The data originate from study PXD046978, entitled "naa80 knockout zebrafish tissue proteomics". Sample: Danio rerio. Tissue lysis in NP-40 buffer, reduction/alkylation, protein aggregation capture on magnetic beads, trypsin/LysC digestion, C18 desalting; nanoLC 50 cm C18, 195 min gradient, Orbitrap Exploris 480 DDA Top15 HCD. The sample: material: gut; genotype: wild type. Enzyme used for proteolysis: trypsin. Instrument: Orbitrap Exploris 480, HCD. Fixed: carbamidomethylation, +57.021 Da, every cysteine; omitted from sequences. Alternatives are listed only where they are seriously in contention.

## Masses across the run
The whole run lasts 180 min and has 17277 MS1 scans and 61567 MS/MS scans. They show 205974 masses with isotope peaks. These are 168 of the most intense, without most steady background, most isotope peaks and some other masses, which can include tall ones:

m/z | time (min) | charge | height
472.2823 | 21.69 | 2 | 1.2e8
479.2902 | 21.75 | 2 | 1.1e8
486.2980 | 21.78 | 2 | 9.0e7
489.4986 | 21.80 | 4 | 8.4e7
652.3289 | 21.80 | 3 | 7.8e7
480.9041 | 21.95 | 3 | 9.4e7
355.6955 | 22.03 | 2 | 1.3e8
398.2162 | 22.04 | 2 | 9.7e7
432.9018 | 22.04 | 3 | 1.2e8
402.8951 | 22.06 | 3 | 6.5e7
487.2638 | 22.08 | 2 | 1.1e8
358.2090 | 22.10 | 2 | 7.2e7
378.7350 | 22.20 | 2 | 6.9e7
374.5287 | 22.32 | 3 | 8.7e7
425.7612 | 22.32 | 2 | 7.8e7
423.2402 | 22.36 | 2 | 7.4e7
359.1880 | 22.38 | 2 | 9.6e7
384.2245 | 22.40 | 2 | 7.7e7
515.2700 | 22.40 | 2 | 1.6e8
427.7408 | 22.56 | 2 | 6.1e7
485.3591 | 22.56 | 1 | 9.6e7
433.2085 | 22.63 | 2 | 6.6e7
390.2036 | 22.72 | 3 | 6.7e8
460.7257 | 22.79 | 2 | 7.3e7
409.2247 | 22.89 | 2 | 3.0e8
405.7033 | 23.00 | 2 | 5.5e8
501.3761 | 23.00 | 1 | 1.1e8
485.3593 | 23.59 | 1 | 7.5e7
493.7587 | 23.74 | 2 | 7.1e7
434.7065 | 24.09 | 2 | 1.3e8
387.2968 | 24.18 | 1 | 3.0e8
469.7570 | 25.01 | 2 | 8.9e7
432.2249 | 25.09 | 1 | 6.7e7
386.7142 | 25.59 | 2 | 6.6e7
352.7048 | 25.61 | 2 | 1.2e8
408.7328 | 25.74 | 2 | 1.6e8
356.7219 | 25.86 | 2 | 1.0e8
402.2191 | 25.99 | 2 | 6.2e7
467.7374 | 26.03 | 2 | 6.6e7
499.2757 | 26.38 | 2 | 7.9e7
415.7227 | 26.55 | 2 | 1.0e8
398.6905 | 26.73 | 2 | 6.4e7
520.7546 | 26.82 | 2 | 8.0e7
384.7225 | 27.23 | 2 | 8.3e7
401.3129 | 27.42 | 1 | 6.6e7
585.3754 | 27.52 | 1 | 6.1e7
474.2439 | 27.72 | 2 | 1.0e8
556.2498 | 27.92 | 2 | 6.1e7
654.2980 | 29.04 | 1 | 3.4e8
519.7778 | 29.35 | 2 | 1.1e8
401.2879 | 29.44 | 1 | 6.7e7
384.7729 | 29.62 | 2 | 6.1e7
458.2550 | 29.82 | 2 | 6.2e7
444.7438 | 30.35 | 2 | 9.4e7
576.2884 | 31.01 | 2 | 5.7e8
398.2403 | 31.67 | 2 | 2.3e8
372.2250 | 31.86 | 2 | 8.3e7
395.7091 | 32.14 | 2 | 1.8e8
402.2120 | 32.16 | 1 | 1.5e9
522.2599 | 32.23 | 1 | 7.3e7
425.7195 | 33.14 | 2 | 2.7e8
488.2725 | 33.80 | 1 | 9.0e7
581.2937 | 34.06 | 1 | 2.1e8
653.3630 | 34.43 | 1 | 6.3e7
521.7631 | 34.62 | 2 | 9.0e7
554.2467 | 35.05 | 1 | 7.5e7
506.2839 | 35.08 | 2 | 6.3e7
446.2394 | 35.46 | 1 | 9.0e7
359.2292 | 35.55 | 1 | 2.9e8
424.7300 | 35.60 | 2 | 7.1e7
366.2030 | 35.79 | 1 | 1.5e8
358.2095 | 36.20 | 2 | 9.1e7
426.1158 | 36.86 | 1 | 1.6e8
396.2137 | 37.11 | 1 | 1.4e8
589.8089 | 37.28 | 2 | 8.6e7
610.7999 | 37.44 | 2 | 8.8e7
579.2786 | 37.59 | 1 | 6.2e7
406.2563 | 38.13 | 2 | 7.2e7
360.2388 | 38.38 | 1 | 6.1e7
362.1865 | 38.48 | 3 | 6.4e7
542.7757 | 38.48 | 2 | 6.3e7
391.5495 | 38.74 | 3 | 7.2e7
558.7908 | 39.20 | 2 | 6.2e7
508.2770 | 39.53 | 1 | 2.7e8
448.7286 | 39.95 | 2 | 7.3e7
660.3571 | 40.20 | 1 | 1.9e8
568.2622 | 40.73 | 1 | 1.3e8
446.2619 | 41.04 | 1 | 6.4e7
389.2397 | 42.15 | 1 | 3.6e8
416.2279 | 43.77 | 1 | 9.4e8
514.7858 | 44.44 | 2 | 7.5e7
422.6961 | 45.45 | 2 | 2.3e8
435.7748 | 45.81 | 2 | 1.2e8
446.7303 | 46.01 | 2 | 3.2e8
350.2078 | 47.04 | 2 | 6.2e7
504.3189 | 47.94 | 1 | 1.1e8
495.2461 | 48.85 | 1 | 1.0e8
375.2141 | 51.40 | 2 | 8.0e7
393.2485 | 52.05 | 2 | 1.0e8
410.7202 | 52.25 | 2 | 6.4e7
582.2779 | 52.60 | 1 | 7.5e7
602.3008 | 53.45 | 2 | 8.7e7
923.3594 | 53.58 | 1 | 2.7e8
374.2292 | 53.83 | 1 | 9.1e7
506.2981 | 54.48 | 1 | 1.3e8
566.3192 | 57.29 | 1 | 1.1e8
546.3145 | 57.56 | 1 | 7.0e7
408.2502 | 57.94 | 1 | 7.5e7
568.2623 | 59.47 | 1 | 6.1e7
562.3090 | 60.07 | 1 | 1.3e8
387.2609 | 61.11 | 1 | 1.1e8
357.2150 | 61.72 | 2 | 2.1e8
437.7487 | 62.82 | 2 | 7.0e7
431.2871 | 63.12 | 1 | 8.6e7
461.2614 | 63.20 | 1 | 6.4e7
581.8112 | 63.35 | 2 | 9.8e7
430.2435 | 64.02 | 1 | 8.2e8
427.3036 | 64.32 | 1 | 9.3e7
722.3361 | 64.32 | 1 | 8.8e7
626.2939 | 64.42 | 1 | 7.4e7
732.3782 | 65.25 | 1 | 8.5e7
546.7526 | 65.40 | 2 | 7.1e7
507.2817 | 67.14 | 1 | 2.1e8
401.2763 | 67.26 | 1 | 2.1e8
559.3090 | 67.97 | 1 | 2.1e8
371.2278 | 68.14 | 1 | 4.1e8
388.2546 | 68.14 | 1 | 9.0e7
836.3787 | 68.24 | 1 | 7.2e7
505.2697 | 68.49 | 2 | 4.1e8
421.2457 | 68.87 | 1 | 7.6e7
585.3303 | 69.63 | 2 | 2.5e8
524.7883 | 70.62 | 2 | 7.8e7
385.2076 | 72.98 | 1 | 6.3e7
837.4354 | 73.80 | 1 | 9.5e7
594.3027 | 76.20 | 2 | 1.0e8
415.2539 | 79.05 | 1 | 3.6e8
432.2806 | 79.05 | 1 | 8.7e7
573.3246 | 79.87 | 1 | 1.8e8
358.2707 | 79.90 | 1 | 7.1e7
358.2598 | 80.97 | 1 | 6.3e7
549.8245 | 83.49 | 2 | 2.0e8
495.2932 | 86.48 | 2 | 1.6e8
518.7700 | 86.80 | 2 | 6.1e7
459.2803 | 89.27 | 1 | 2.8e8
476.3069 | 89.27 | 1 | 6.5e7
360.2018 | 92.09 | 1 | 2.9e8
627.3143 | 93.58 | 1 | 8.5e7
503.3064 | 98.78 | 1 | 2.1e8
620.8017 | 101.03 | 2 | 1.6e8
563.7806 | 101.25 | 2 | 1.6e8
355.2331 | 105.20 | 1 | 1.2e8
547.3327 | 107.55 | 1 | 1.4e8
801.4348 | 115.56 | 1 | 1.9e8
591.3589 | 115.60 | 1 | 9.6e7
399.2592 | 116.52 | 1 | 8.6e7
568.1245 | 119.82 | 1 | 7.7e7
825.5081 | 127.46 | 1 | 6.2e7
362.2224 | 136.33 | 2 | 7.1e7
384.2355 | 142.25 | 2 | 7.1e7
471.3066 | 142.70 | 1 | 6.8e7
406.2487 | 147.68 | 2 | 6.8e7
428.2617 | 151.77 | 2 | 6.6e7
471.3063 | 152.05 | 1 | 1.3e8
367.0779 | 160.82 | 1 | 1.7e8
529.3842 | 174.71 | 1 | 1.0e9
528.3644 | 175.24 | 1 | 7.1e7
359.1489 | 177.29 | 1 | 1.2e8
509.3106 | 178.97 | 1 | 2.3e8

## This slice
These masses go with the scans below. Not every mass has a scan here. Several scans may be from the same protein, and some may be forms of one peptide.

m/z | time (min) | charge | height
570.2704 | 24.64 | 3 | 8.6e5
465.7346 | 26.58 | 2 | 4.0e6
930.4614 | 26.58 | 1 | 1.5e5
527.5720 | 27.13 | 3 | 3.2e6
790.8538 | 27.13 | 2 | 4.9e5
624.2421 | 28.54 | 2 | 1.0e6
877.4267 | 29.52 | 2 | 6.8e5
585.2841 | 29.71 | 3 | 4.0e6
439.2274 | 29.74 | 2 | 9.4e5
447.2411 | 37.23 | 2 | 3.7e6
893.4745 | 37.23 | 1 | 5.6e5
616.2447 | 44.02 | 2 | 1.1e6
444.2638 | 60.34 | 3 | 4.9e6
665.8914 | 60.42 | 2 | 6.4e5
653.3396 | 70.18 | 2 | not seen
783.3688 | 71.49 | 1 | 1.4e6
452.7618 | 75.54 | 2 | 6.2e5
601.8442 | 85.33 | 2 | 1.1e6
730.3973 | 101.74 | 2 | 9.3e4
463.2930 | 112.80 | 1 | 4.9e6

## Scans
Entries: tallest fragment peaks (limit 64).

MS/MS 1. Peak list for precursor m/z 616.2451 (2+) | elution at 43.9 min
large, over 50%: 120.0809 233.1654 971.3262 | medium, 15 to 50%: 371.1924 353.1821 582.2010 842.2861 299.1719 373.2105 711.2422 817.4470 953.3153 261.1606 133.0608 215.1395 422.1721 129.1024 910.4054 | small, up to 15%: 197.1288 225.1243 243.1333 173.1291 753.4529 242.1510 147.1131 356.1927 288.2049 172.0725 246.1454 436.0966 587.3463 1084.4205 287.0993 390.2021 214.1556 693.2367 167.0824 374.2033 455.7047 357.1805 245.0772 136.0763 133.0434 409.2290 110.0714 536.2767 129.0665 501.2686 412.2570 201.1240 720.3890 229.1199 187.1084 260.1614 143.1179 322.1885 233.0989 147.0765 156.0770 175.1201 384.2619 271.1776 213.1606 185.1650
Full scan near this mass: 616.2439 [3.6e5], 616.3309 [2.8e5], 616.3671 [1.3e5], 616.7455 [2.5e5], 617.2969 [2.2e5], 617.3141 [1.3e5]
Peak annotations: 147.1131 is y1+, 422.1721 is y3+, 582.2010 is y4+, 711.2422 is y5+, 842.2861 is y6+, 971.3262 is y7+, 1084.4205 is y8+, 261.1606 is b2+, 390.2021 is b3+, 129.1024 is y1-H2O+, 693.2367 is y5-H2O+, 953.3153 is y7-H2O+, 233.1654 is a2+, 215.1395 is IE-CO internal, 225.1243 is IE-H2O internal, 243.1333 is IE internal, 436.0966 is CCD internal, 120.0809 is immonium F, 133.0434 is immonium C(cam)
Possible identities:
1) FIEMECCDK - 99%
From: Cytosolic non-specific dipeptidase isoform X1 (cndp2, A0AC58HXJ6)

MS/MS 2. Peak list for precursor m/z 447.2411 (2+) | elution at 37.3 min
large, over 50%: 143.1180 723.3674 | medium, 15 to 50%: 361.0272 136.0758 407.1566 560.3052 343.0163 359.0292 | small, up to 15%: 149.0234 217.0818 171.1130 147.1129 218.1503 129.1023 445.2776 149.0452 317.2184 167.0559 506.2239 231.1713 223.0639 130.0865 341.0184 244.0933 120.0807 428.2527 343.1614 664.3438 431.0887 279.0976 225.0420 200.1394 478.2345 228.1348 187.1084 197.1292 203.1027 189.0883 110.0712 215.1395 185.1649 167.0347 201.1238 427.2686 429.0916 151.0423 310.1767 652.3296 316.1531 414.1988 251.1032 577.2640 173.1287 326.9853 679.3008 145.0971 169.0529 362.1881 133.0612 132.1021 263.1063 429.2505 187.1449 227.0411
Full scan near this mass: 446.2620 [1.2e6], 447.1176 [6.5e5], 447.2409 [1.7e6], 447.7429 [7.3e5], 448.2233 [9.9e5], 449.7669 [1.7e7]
Peak annotations: 147.1129 is y1+, 218.1503 is y2+, 317.2184 is y3+, 445.2776 is y4+, 560.3052 is y5+, 723.3674 is y6+, 362.1881 is y6++, 171.1130 is b2+, 577.2640 is b5+, 129.1023 is y1-H2O+, 130.0865 is y1-NH3+, 200.1394 is y2-H2O+, 201.1238 is y2-NH3+, 427.2686 is y4-H2O+, 428.2527 is y4-NH3+, 143.1180 is a2+, 228.1348 is QV internal, 244.0933 is DQ internal, 251.1032 is YD-CO internal, 279.0976 is YD internal, 343.1614 is DQV internal, 407.1566 is YDQ internal, 414.1988 is DQVA internal, 506.2239 is YDQV internal, 136.0758 is immonium Y
Possible identities:
1) GIYDQVAK - 99%
From: Cytosolic non-specific dipeptidase isoform X1 (cndp2, A0AC58HXJ6)

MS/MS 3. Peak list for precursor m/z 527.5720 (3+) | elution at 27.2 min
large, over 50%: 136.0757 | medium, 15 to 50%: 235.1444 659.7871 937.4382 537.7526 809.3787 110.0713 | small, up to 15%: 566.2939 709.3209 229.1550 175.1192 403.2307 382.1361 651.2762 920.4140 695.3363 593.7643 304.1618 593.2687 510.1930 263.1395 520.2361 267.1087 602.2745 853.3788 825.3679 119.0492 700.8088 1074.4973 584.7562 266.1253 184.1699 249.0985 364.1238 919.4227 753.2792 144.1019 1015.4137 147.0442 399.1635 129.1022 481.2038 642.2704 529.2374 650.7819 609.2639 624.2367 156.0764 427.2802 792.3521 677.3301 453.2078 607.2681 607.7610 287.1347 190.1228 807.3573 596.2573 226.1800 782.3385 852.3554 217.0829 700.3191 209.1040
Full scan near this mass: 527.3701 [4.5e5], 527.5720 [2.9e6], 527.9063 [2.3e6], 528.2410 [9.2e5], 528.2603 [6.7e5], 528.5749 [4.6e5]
Peak annotations: 175.1192 is y1+, 304.1618 is y2+, 403.2307 is y3+, 566.2939 is y4+, 695.3363 is y5+, 809.3787 is y6+, 937.4382 is y7+, 1074.4973 is y8+, 537.7526 is y8++, 602.2745 is y9++, 659.7871 is y10++, 709.3209 is y11++, 263.1395 is b2+, 1015.4137 is b8+, 287.1347 is y2-NH3+, 677.3301 is y5-H2O+, 792.3521 is y6-NH3+, 919.4227 is y7-H2O+, 920.4140 is y7-NH3+, 529.2374 is y8-NH3++, 593.2687 is y9-H2O++, 593.7643 is y9-NH3++, 650.7819 is y10-H2O++, 651.2762 is y10-NH3++, 700.3191 is y11-H2O++, 700.8088 is y11-NH3++, 235.1444 is a2+, 249.0985 is EH-H2O internal, 266.1253 is HQ internal, 267.1087 is EH internal, 364.1238 is DEH-H2O internal, 382.1361 is DEH internal, 481.2038 is VDEH internal, 510.1930 is DEHQ internal, 110.0713 is immonium H, 136.0757 is immonium Y
Possible identities:
1) YVDEHQNEYVER - 99%
From: Cytosolic non-specific dipeptidase isoform X1 (cndp2, A0AC58HXJ6)

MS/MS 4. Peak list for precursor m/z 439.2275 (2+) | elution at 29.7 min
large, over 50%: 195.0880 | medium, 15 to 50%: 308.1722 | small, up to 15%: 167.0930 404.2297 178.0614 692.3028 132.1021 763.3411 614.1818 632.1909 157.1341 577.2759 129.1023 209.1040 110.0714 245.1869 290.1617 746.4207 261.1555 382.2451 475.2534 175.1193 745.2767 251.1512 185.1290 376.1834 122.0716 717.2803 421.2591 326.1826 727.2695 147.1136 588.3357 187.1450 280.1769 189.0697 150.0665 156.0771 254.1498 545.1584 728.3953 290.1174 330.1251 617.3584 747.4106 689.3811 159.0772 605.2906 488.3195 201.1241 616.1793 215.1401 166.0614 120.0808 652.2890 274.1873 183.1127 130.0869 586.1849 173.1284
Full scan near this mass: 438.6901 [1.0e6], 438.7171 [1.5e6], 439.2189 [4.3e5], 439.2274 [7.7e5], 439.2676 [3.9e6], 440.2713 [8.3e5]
Peak annotations: 147.1136 is y1+, 261.1555 is y2+, 376.1834 is y3+, 475.2534 is y4+, 588.3357 is y5+, 689.3811 is y6+, 189.0697 is b2+, 290.1174 is b3+, 129.1023 is y1-H2O+, 130.0869 is y1-NH3+, 728.3953 is y7-H2O+
Possible identities:
1) MGTLVDNK - 90%
From: Cytosolic non-specific dipeptidase isoform X1 (cndp2, A0AC58HXJ6)

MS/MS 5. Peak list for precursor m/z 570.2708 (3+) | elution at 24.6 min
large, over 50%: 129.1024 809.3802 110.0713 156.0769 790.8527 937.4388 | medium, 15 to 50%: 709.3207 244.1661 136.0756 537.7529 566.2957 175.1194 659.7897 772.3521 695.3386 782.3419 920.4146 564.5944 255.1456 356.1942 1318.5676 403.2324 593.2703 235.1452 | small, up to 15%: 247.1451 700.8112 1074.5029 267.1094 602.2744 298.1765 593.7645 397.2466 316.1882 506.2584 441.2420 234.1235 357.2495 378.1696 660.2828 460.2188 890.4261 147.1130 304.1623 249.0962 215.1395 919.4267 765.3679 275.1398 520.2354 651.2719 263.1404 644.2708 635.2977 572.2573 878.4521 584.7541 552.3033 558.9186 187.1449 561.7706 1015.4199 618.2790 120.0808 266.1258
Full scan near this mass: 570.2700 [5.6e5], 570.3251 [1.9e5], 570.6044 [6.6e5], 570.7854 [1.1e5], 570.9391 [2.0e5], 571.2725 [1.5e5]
Relative to scan 3, the neutral mass is about 128.10 Da heavier. Recurring here: scan 3's y5+, y6+, y7+, y8+, y8++, y9++, y10++ and y11++.
Peak annotations: 175.1194 is y1+, 304.1623 is y2+, 403.2324 is y3+, 566.2957 is y4+, 695.3386 is y5+, 809.3802 is y6+, 937.4388 is y7+, 1074.5029 is y8+, 537.7529 is y8++, 602.2744 is y9++, 1318.5676 is y10+, 659.7897 is y10++, 709.3207 is y11++, 790.8527 is y12++, 506.2584 is b4+, 635.2977 is b5+, 572.2573 is b9++, 919.4267 is y7-H2O+, 920.4146 is y7-NH3+, 460.2188 is y7-H2O++, 593.2703 is y9-H2O++, 593.7645 is y9-NH3++, 651.2719 is y10-NH3++, 700.8112 is y11-NH3++, 782.3419 is y12-NH3++, 275.1398 is b2-NH3+, 618.2790 is b5-NH3+, 378.1696 is b6-NH3++, 564.5944 is precursor-NH3+++, 235.1452 is YV-CO internal, 263.1404 is YV internal, 266.1258 is HQ internal, 267.1094 is EH internal, 110.0713 is immonium H, 136.0756 is immonium Y
Possible identities:
1) KYVDEHQNEYVER - 99%
From: Cytosolic non-specific dipeptidase isoform X1 (cndp2, A0AC58HXJ6)

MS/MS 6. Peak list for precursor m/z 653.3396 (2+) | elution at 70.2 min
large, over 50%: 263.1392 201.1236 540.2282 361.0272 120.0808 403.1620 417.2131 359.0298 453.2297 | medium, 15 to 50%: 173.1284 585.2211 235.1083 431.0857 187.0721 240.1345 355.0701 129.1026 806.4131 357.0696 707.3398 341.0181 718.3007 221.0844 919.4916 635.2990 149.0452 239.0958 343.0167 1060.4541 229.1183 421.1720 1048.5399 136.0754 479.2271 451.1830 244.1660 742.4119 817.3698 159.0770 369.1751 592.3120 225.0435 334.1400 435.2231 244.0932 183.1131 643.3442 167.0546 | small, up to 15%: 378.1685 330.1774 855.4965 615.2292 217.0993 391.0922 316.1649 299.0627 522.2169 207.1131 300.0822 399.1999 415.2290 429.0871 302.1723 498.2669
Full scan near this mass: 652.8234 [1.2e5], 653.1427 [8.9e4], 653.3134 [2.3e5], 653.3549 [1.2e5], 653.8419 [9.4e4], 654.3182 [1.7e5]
Peak annotations: 479.2271 is y4+, 592.3120 is y5+, 707.3398 is y6+, 806.4131 is y7+, 919.4916 is y8+, 1048.5399 is y9+, 159.0770 is b2+, 129.1026 is y1-H2O+, 415.2290 is y4-CH4SO+, 643.3442 is y6-CH4SO+, 742.4119 is y7-CH4SO+, 855.4965 is y8-CH4SO+, 240.1345 is b3-H2O+, 369.1751 is b4-H2O+
Possible identities:
1) GTVELVDIGM(ox)QK - 90%
From: Cytosolic non-specific dipeptidase isoform X1 (cndp2, A0AC58HXJ6)

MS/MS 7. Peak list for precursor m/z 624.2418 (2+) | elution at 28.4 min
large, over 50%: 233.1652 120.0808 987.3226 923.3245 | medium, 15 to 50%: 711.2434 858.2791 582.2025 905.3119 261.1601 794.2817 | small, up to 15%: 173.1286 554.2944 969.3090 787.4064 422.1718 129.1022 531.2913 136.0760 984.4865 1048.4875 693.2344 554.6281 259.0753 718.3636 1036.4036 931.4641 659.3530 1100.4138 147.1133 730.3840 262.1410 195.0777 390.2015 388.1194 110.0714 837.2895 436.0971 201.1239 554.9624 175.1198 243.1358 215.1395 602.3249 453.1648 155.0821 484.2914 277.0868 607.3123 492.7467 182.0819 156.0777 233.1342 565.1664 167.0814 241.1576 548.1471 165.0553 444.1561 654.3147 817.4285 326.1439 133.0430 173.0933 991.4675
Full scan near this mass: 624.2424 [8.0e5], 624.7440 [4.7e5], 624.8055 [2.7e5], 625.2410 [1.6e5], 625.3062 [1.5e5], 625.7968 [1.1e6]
Relative to scan 1, this peptide measures about 15.99 Da heavier. The peaks in common include scan 1's b2+, b3+, y1+, y3+, y4+ and y5+. Shifted by that mass: scan 1's y6+ to 858.2791, y7+ to 987.3226, y8+ to 1100.4138.
Peak annotations: 147.1133 is y1+, 262.1410 is y2+, 422.1718 is y3+, 582.2025 is y4+, 711.2434 is y5+, 858.2791 is y6+, 987.3226 is y7+, 1100.4138 is y8+, 261.1601 is b2+, 390.2015 is b3+, 129.1022 is y1-H2O+, 693.2344 is y5-H2O+, 794.2817 is y6-CH4SO+, 923.3245 is y7-CH4SO+, 969.3090 is y7-H2O+, 1036.4036 is y8-CH4SO+, 233.1652 is a2+, 215.1395 is IE-CO internal, 243.1358 is IE internal, 259.0753 is EM(ox)-H2O internal, 277.0868 is EM(ox) internal, 436.0971 is CCD internal, 120.0808 is immonium F, 133.0430 is immonium C(cam)
Possible identities:
1) FIEM(ox)ECCDK - 99%
From: Cytosolic non-specific dipeptidase isoform X1 (cndp2, A0AC58HXJ6)

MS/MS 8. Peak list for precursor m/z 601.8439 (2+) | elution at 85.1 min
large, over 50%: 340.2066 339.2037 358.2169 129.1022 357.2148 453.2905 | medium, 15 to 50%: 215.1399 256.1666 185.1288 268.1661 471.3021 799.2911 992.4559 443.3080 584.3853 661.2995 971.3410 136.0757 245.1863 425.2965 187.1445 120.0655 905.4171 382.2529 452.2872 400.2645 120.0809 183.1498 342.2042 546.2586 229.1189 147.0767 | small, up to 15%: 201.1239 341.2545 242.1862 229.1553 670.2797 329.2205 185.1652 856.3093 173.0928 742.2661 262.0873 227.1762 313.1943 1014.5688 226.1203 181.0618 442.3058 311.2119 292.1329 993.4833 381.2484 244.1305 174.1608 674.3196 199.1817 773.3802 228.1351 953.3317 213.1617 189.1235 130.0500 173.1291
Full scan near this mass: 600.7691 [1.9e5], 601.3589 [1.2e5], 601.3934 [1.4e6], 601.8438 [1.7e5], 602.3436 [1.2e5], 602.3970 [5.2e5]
Peak annotations: no assignments
Possible identities: unknown

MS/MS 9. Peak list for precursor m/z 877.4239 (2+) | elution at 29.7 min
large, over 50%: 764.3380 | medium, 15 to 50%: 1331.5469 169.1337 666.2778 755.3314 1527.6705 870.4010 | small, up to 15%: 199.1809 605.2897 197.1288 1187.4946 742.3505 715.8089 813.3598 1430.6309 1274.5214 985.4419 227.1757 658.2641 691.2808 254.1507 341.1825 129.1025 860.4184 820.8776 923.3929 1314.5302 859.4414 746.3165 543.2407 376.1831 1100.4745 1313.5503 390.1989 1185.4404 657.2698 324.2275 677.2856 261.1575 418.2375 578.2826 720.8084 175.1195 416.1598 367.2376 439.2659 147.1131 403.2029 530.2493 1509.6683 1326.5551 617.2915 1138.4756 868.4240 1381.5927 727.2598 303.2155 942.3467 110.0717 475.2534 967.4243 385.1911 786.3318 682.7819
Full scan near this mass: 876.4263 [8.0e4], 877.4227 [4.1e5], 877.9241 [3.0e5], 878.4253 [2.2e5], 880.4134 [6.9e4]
Peak annotations: 147.1131 is y1+, 390.1989 is y3+, 605.2897 is y5+, 742.3505 is y6+, 870.4010 is y8+, 985.4419 is y9+, 1187.4946 is y11+, 1274.5214 is y12+, 1331.5469 is y13+, 666.2778 is y13++, 1430.6309 is y14+, 715.8089 is y14++, 1527.6705 is y15+, 764.3380 is y15++, 820.8776 is y16++, 227.1757 is b2+, 324.2275 is b3+, 129.1025 is y1-H2O+, 967.4243 is y9-H2O+, 1313.5503 is y13-H2O+, 1314.5302 is y13-NH3+, 657.2698 is y13-H2O++, 1509.6683 is y15-H2O+, 755.3314 is y15-H2O++, 199.1809 is a2+, 868.4240 is precursor-H2O++, 169.1337 is PV-CO internal, 197.1288 is PV internal, 254.1507 is PVG internal, 341.1825 is PVGS internal, 367.2376 is LPVG internal, 543.2407 is PVGSSD internal, 110.0717 is immonium H
Possible identities:
1) LLPVGSSDDGAHSQNEK - 99%
From: Cytosolic non-specific dipeptidase isoform X1 (cndp2, A0AC58HXJ6)

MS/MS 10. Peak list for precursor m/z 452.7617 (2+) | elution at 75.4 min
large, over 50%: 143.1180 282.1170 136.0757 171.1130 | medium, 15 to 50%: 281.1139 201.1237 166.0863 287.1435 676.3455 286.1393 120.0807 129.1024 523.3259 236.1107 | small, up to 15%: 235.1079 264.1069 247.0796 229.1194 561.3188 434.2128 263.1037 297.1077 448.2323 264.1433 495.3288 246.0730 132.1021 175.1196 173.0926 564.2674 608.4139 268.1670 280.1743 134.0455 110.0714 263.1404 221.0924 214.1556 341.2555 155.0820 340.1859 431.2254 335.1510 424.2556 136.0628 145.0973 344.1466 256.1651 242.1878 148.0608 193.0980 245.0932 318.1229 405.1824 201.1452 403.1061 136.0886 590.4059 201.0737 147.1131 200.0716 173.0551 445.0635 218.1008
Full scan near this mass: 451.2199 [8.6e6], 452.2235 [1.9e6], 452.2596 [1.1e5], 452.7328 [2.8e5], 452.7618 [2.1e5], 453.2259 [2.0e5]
Peak annotations: 134.0455 is y1+, 297.1077 is y2+, 564.2674 is y5+, 242.1878 is b2+, 341.2555 is b3+, 495.3288 is b5+, 608.4139 is b6+, 590.4059 is b6-H2O+, 136.0757 is immonium Y
Possible identities:
1) IKVPGIYD - 45%
From: Cytosolic non-specific dipeptidase isoform X1 (cndp2, A0AC58HXJ6), if the peptide is right

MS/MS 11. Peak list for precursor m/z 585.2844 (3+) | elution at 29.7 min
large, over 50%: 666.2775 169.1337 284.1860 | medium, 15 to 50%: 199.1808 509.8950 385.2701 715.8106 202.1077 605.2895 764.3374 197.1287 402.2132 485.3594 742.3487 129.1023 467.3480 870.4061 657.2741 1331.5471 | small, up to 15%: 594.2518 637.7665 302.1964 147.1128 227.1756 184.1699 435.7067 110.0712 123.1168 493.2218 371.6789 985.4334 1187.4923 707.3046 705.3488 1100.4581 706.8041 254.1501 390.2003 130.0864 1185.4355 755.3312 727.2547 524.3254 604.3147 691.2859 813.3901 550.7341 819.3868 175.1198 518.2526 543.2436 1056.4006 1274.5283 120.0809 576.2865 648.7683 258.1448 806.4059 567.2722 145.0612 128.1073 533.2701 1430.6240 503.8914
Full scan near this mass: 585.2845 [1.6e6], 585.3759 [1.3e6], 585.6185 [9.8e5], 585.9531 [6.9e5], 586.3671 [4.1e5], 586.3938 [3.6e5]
Same neutral mass as scan 9, at another charge and at about the same time. Shared peaks include scan 9's y9+, y11+, y12+, y13+, y13++, y14+, y14++ and y15++.
Peak annotations: 147.1128 is y1+, 390.2003 is y3+, 518.2526 is y4+, 605.2895 is y5+, 742.3487 is y6+, 371.6789 is y6++, 813.3901 is y7+, 870.4061 is y8+, 435.7067 is y8++, 985.4334 is y9+, 493.2218 is y9++, 1100.4581 is y10+, 550.7341 is y10++, 1187.4923 is y11+, 594.2518 is y11++, 1274.5283 is y12+, 637.7665 is y12++, 1331.5471 is y13+, 666.2775 is y13++, 1430.6240 is y14+, 715.8106 is y14++, 764.3374 is y15++, 509.8950 is y15+++, 227.1756 is b2+, 129.1023 is y1-H2O+, 130.0864 is y1-NH3+, 258.1448 is y2-H2O+, 657.2741 is y13-H2O++, 706.8041 is y14-H2O++, 707.3046 is y14-NH3++, 755.3312 is y15-H2O++, 199.1808 is a2+, 145.0612 is GS internal, 169.1337 is PV-CO internal, 197.1287 is PV internal, 254.1501 is PVG internal, 543.2436 is PVGSSD internal, 110.0712 is immonium H
Possible identities:
1) LLPVGSSDDGAHSQNEK - 99%
From: Cytosolic non-specific dipeptidase isoform X1 (cndp2, A0AC58HXJ6)

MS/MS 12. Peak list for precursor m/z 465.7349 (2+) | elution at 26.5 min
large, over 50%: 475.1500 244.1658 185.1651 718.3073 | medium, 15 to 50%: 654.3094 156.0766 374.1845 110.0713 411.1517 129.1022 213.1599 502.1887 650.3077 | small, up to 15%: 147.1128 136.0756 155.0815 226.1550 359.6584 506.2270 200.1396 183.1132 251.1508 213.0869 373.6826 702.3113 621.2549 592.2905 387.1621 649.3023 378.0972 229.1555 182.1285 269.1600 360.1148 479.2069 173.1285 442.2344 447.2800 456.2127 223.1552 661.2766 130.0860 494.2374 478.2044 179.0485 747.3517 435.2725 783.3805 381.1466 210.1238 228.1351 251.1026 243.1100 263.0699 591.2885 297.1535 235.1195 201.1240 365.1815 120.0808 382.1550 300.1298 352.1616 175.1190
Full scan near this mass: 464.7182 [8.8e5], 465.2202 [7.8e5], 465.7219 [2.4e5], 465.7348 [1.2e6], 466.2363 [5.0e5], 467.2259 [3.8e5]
Peak annotations: 147.1128 is y1+, 244.1658 is y2+, 506.2270 is y4+, 621.2549 is y5+, 718.3073 is y6+, 359.6584 is y6++, 213.1599 is b2+, 129.1022 is y1-H2O+, 130.0860 is y1-NH3+, 226.1550 is y2-H2O+, 654.3094 is y6-CH4SO+, 185.1651 is a2+, 378.0972 is DM(ox)D internal, 475.1500 is PDM(ox)D internal
Possible identities:
1) LVPDM(ox)DPK - 98%
From: Cytosolic non-specific dipeptidase isoform X1 (cndp2, A0AC58HXJ6)

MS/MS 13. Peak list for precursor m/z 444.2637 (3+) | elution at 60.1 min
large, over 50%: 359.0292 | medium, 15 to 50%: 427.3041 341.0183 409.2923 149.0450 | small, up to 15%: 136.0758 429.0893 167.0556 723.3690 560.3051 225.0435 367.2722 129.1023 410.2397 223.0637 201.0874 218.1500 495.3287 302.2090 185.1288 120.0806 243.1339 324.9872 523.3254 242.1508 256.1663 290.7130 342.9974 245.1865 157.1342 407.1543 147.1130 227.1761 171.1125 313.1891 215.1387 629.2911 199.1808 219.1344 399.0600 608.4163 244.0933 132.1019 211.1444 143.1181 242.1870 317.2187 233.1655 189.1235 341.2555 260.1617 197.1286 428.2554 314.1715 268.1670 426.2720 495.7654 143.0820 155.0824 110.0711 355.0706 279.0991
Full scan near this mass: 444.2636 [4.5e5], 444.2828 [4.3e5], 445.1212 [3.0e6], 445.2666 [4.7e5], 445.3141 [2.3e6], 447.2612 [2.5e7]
Compared with scan 2, this peptide measures about 437.30 Da heavier. The peaks in common include scan 2's y1+, y2+, y3+, y5+ and y6+. Moved by the same mass: that scan's b2+ to 608.4163 (b6+ here).
Peak annotations: 147.1130 is y1+, 218.1500 is y2+, 317.2187 is y3+, 560.3051 is y5+, 723.3690 is y6+, 495.7654 is y9++, 242.1870 is b2+, 341.2555 is b3+, 495.3287 is b5+, 608.4163 is b6+, 129.1023 is y1-H2O+, 428.2554 is y4-NH3+, 211.1444 is b4-NH3++, 136.0758 is immonium Y
Possible identities:
1) IKVPGIYDQVAK - 90%
From: Cytosolic non-specific dipeptidase isoform X1 (cndp2, A0AC58HXJ6)

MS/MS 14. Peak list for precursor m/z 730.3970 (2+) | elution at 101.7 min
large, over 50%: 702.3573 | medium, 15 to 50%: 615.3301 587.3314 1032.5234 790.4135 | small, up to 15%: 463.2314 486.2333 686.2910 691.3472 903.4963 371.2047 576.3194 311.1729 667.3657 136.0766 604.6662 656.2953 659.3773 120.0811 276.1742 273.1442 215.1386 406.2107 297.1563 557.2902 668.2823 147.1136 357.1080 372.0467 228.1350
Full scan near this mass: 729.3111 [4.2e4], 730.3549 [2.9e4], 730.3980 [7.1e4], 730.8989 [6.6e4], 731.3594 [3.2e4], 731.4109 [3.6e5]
Peak annotations: 147.1136 is y1+, 406.2107 is y3+, 463.2314 is y4+, 576.3194 is y5+, 691.3472 is y6+, 790.4135 is y7+, 903.4963 is y8+, 1032.5234 is y9+, 228.1350 is b3+, 557.2902 is b6+, 311.1729 is b4-H2O+
Possible identities:
1) LGGTVELVDIGMQK - 99%
From: Cytosolic non-specific dipeptidase isoform X1 (cndp2, A0AC58HXJ6)

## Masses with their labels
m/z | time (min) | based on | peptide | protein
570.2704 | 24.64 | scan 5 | KYVDEHQNEYVER | cndp2
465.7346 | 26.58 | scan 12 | LVPDM(ox)DPK | cndp2
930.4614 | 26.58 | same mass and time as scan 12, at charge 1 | LVPDM(ox)DPK | cndp2
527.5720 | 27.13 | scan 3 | YVDEHQNEYVER | cndp2
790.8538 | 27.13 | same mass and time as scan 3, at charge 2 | YVDEHQNEYVER | cndp2
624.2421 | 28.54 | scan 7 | FIEM(ox)ECCDK | cndp2
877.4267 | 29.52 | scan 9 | LLPVGSSDDGAHSQNEK | cndp2
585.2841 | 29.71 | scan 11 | LLPVGSSDDGAHSQNEK | cndp2
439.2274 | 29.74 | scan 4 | MGTLVDNK | cndp2
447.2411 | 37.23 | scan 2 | GIYDQVAK | cndp2
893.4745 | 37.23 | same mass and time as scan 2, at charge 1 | GIYDQVAK | cndp2
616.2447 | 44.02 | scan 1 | FIEMECCDK | cndp2
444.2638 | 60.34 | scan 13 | IKVPGIYDQVAK | cndp2
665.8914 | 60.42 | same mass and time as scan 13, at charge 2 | IKVPGIYDQVAK | cndp2
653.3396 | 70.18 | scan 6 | GTVELVDIGM(ox)QK | cndp2
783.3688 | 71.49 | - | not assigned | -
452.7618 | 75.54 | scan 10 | IKVPGIYD (only a guess) | cndp2, if the peptide is right
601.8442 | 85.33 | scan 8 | not assigned | -
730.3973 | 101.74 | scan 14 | LGGTVELVDIGMQK | cndp2
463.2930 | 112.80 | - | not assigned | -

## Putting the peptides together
- Scans 1, 2, 3, 4, 5, 6, 7, 9, 11, 12, 13 and 14: 10 peptides of Cytosolic non-specific dipeptidase isoform X1 (cndp2, A0AC58HXJ6). These scans cover residues 9-21, 55-68, 217-225, 247-254, 257-268, 344-351 and 434-450 of its 474 residues. Scan 10 may belong here too.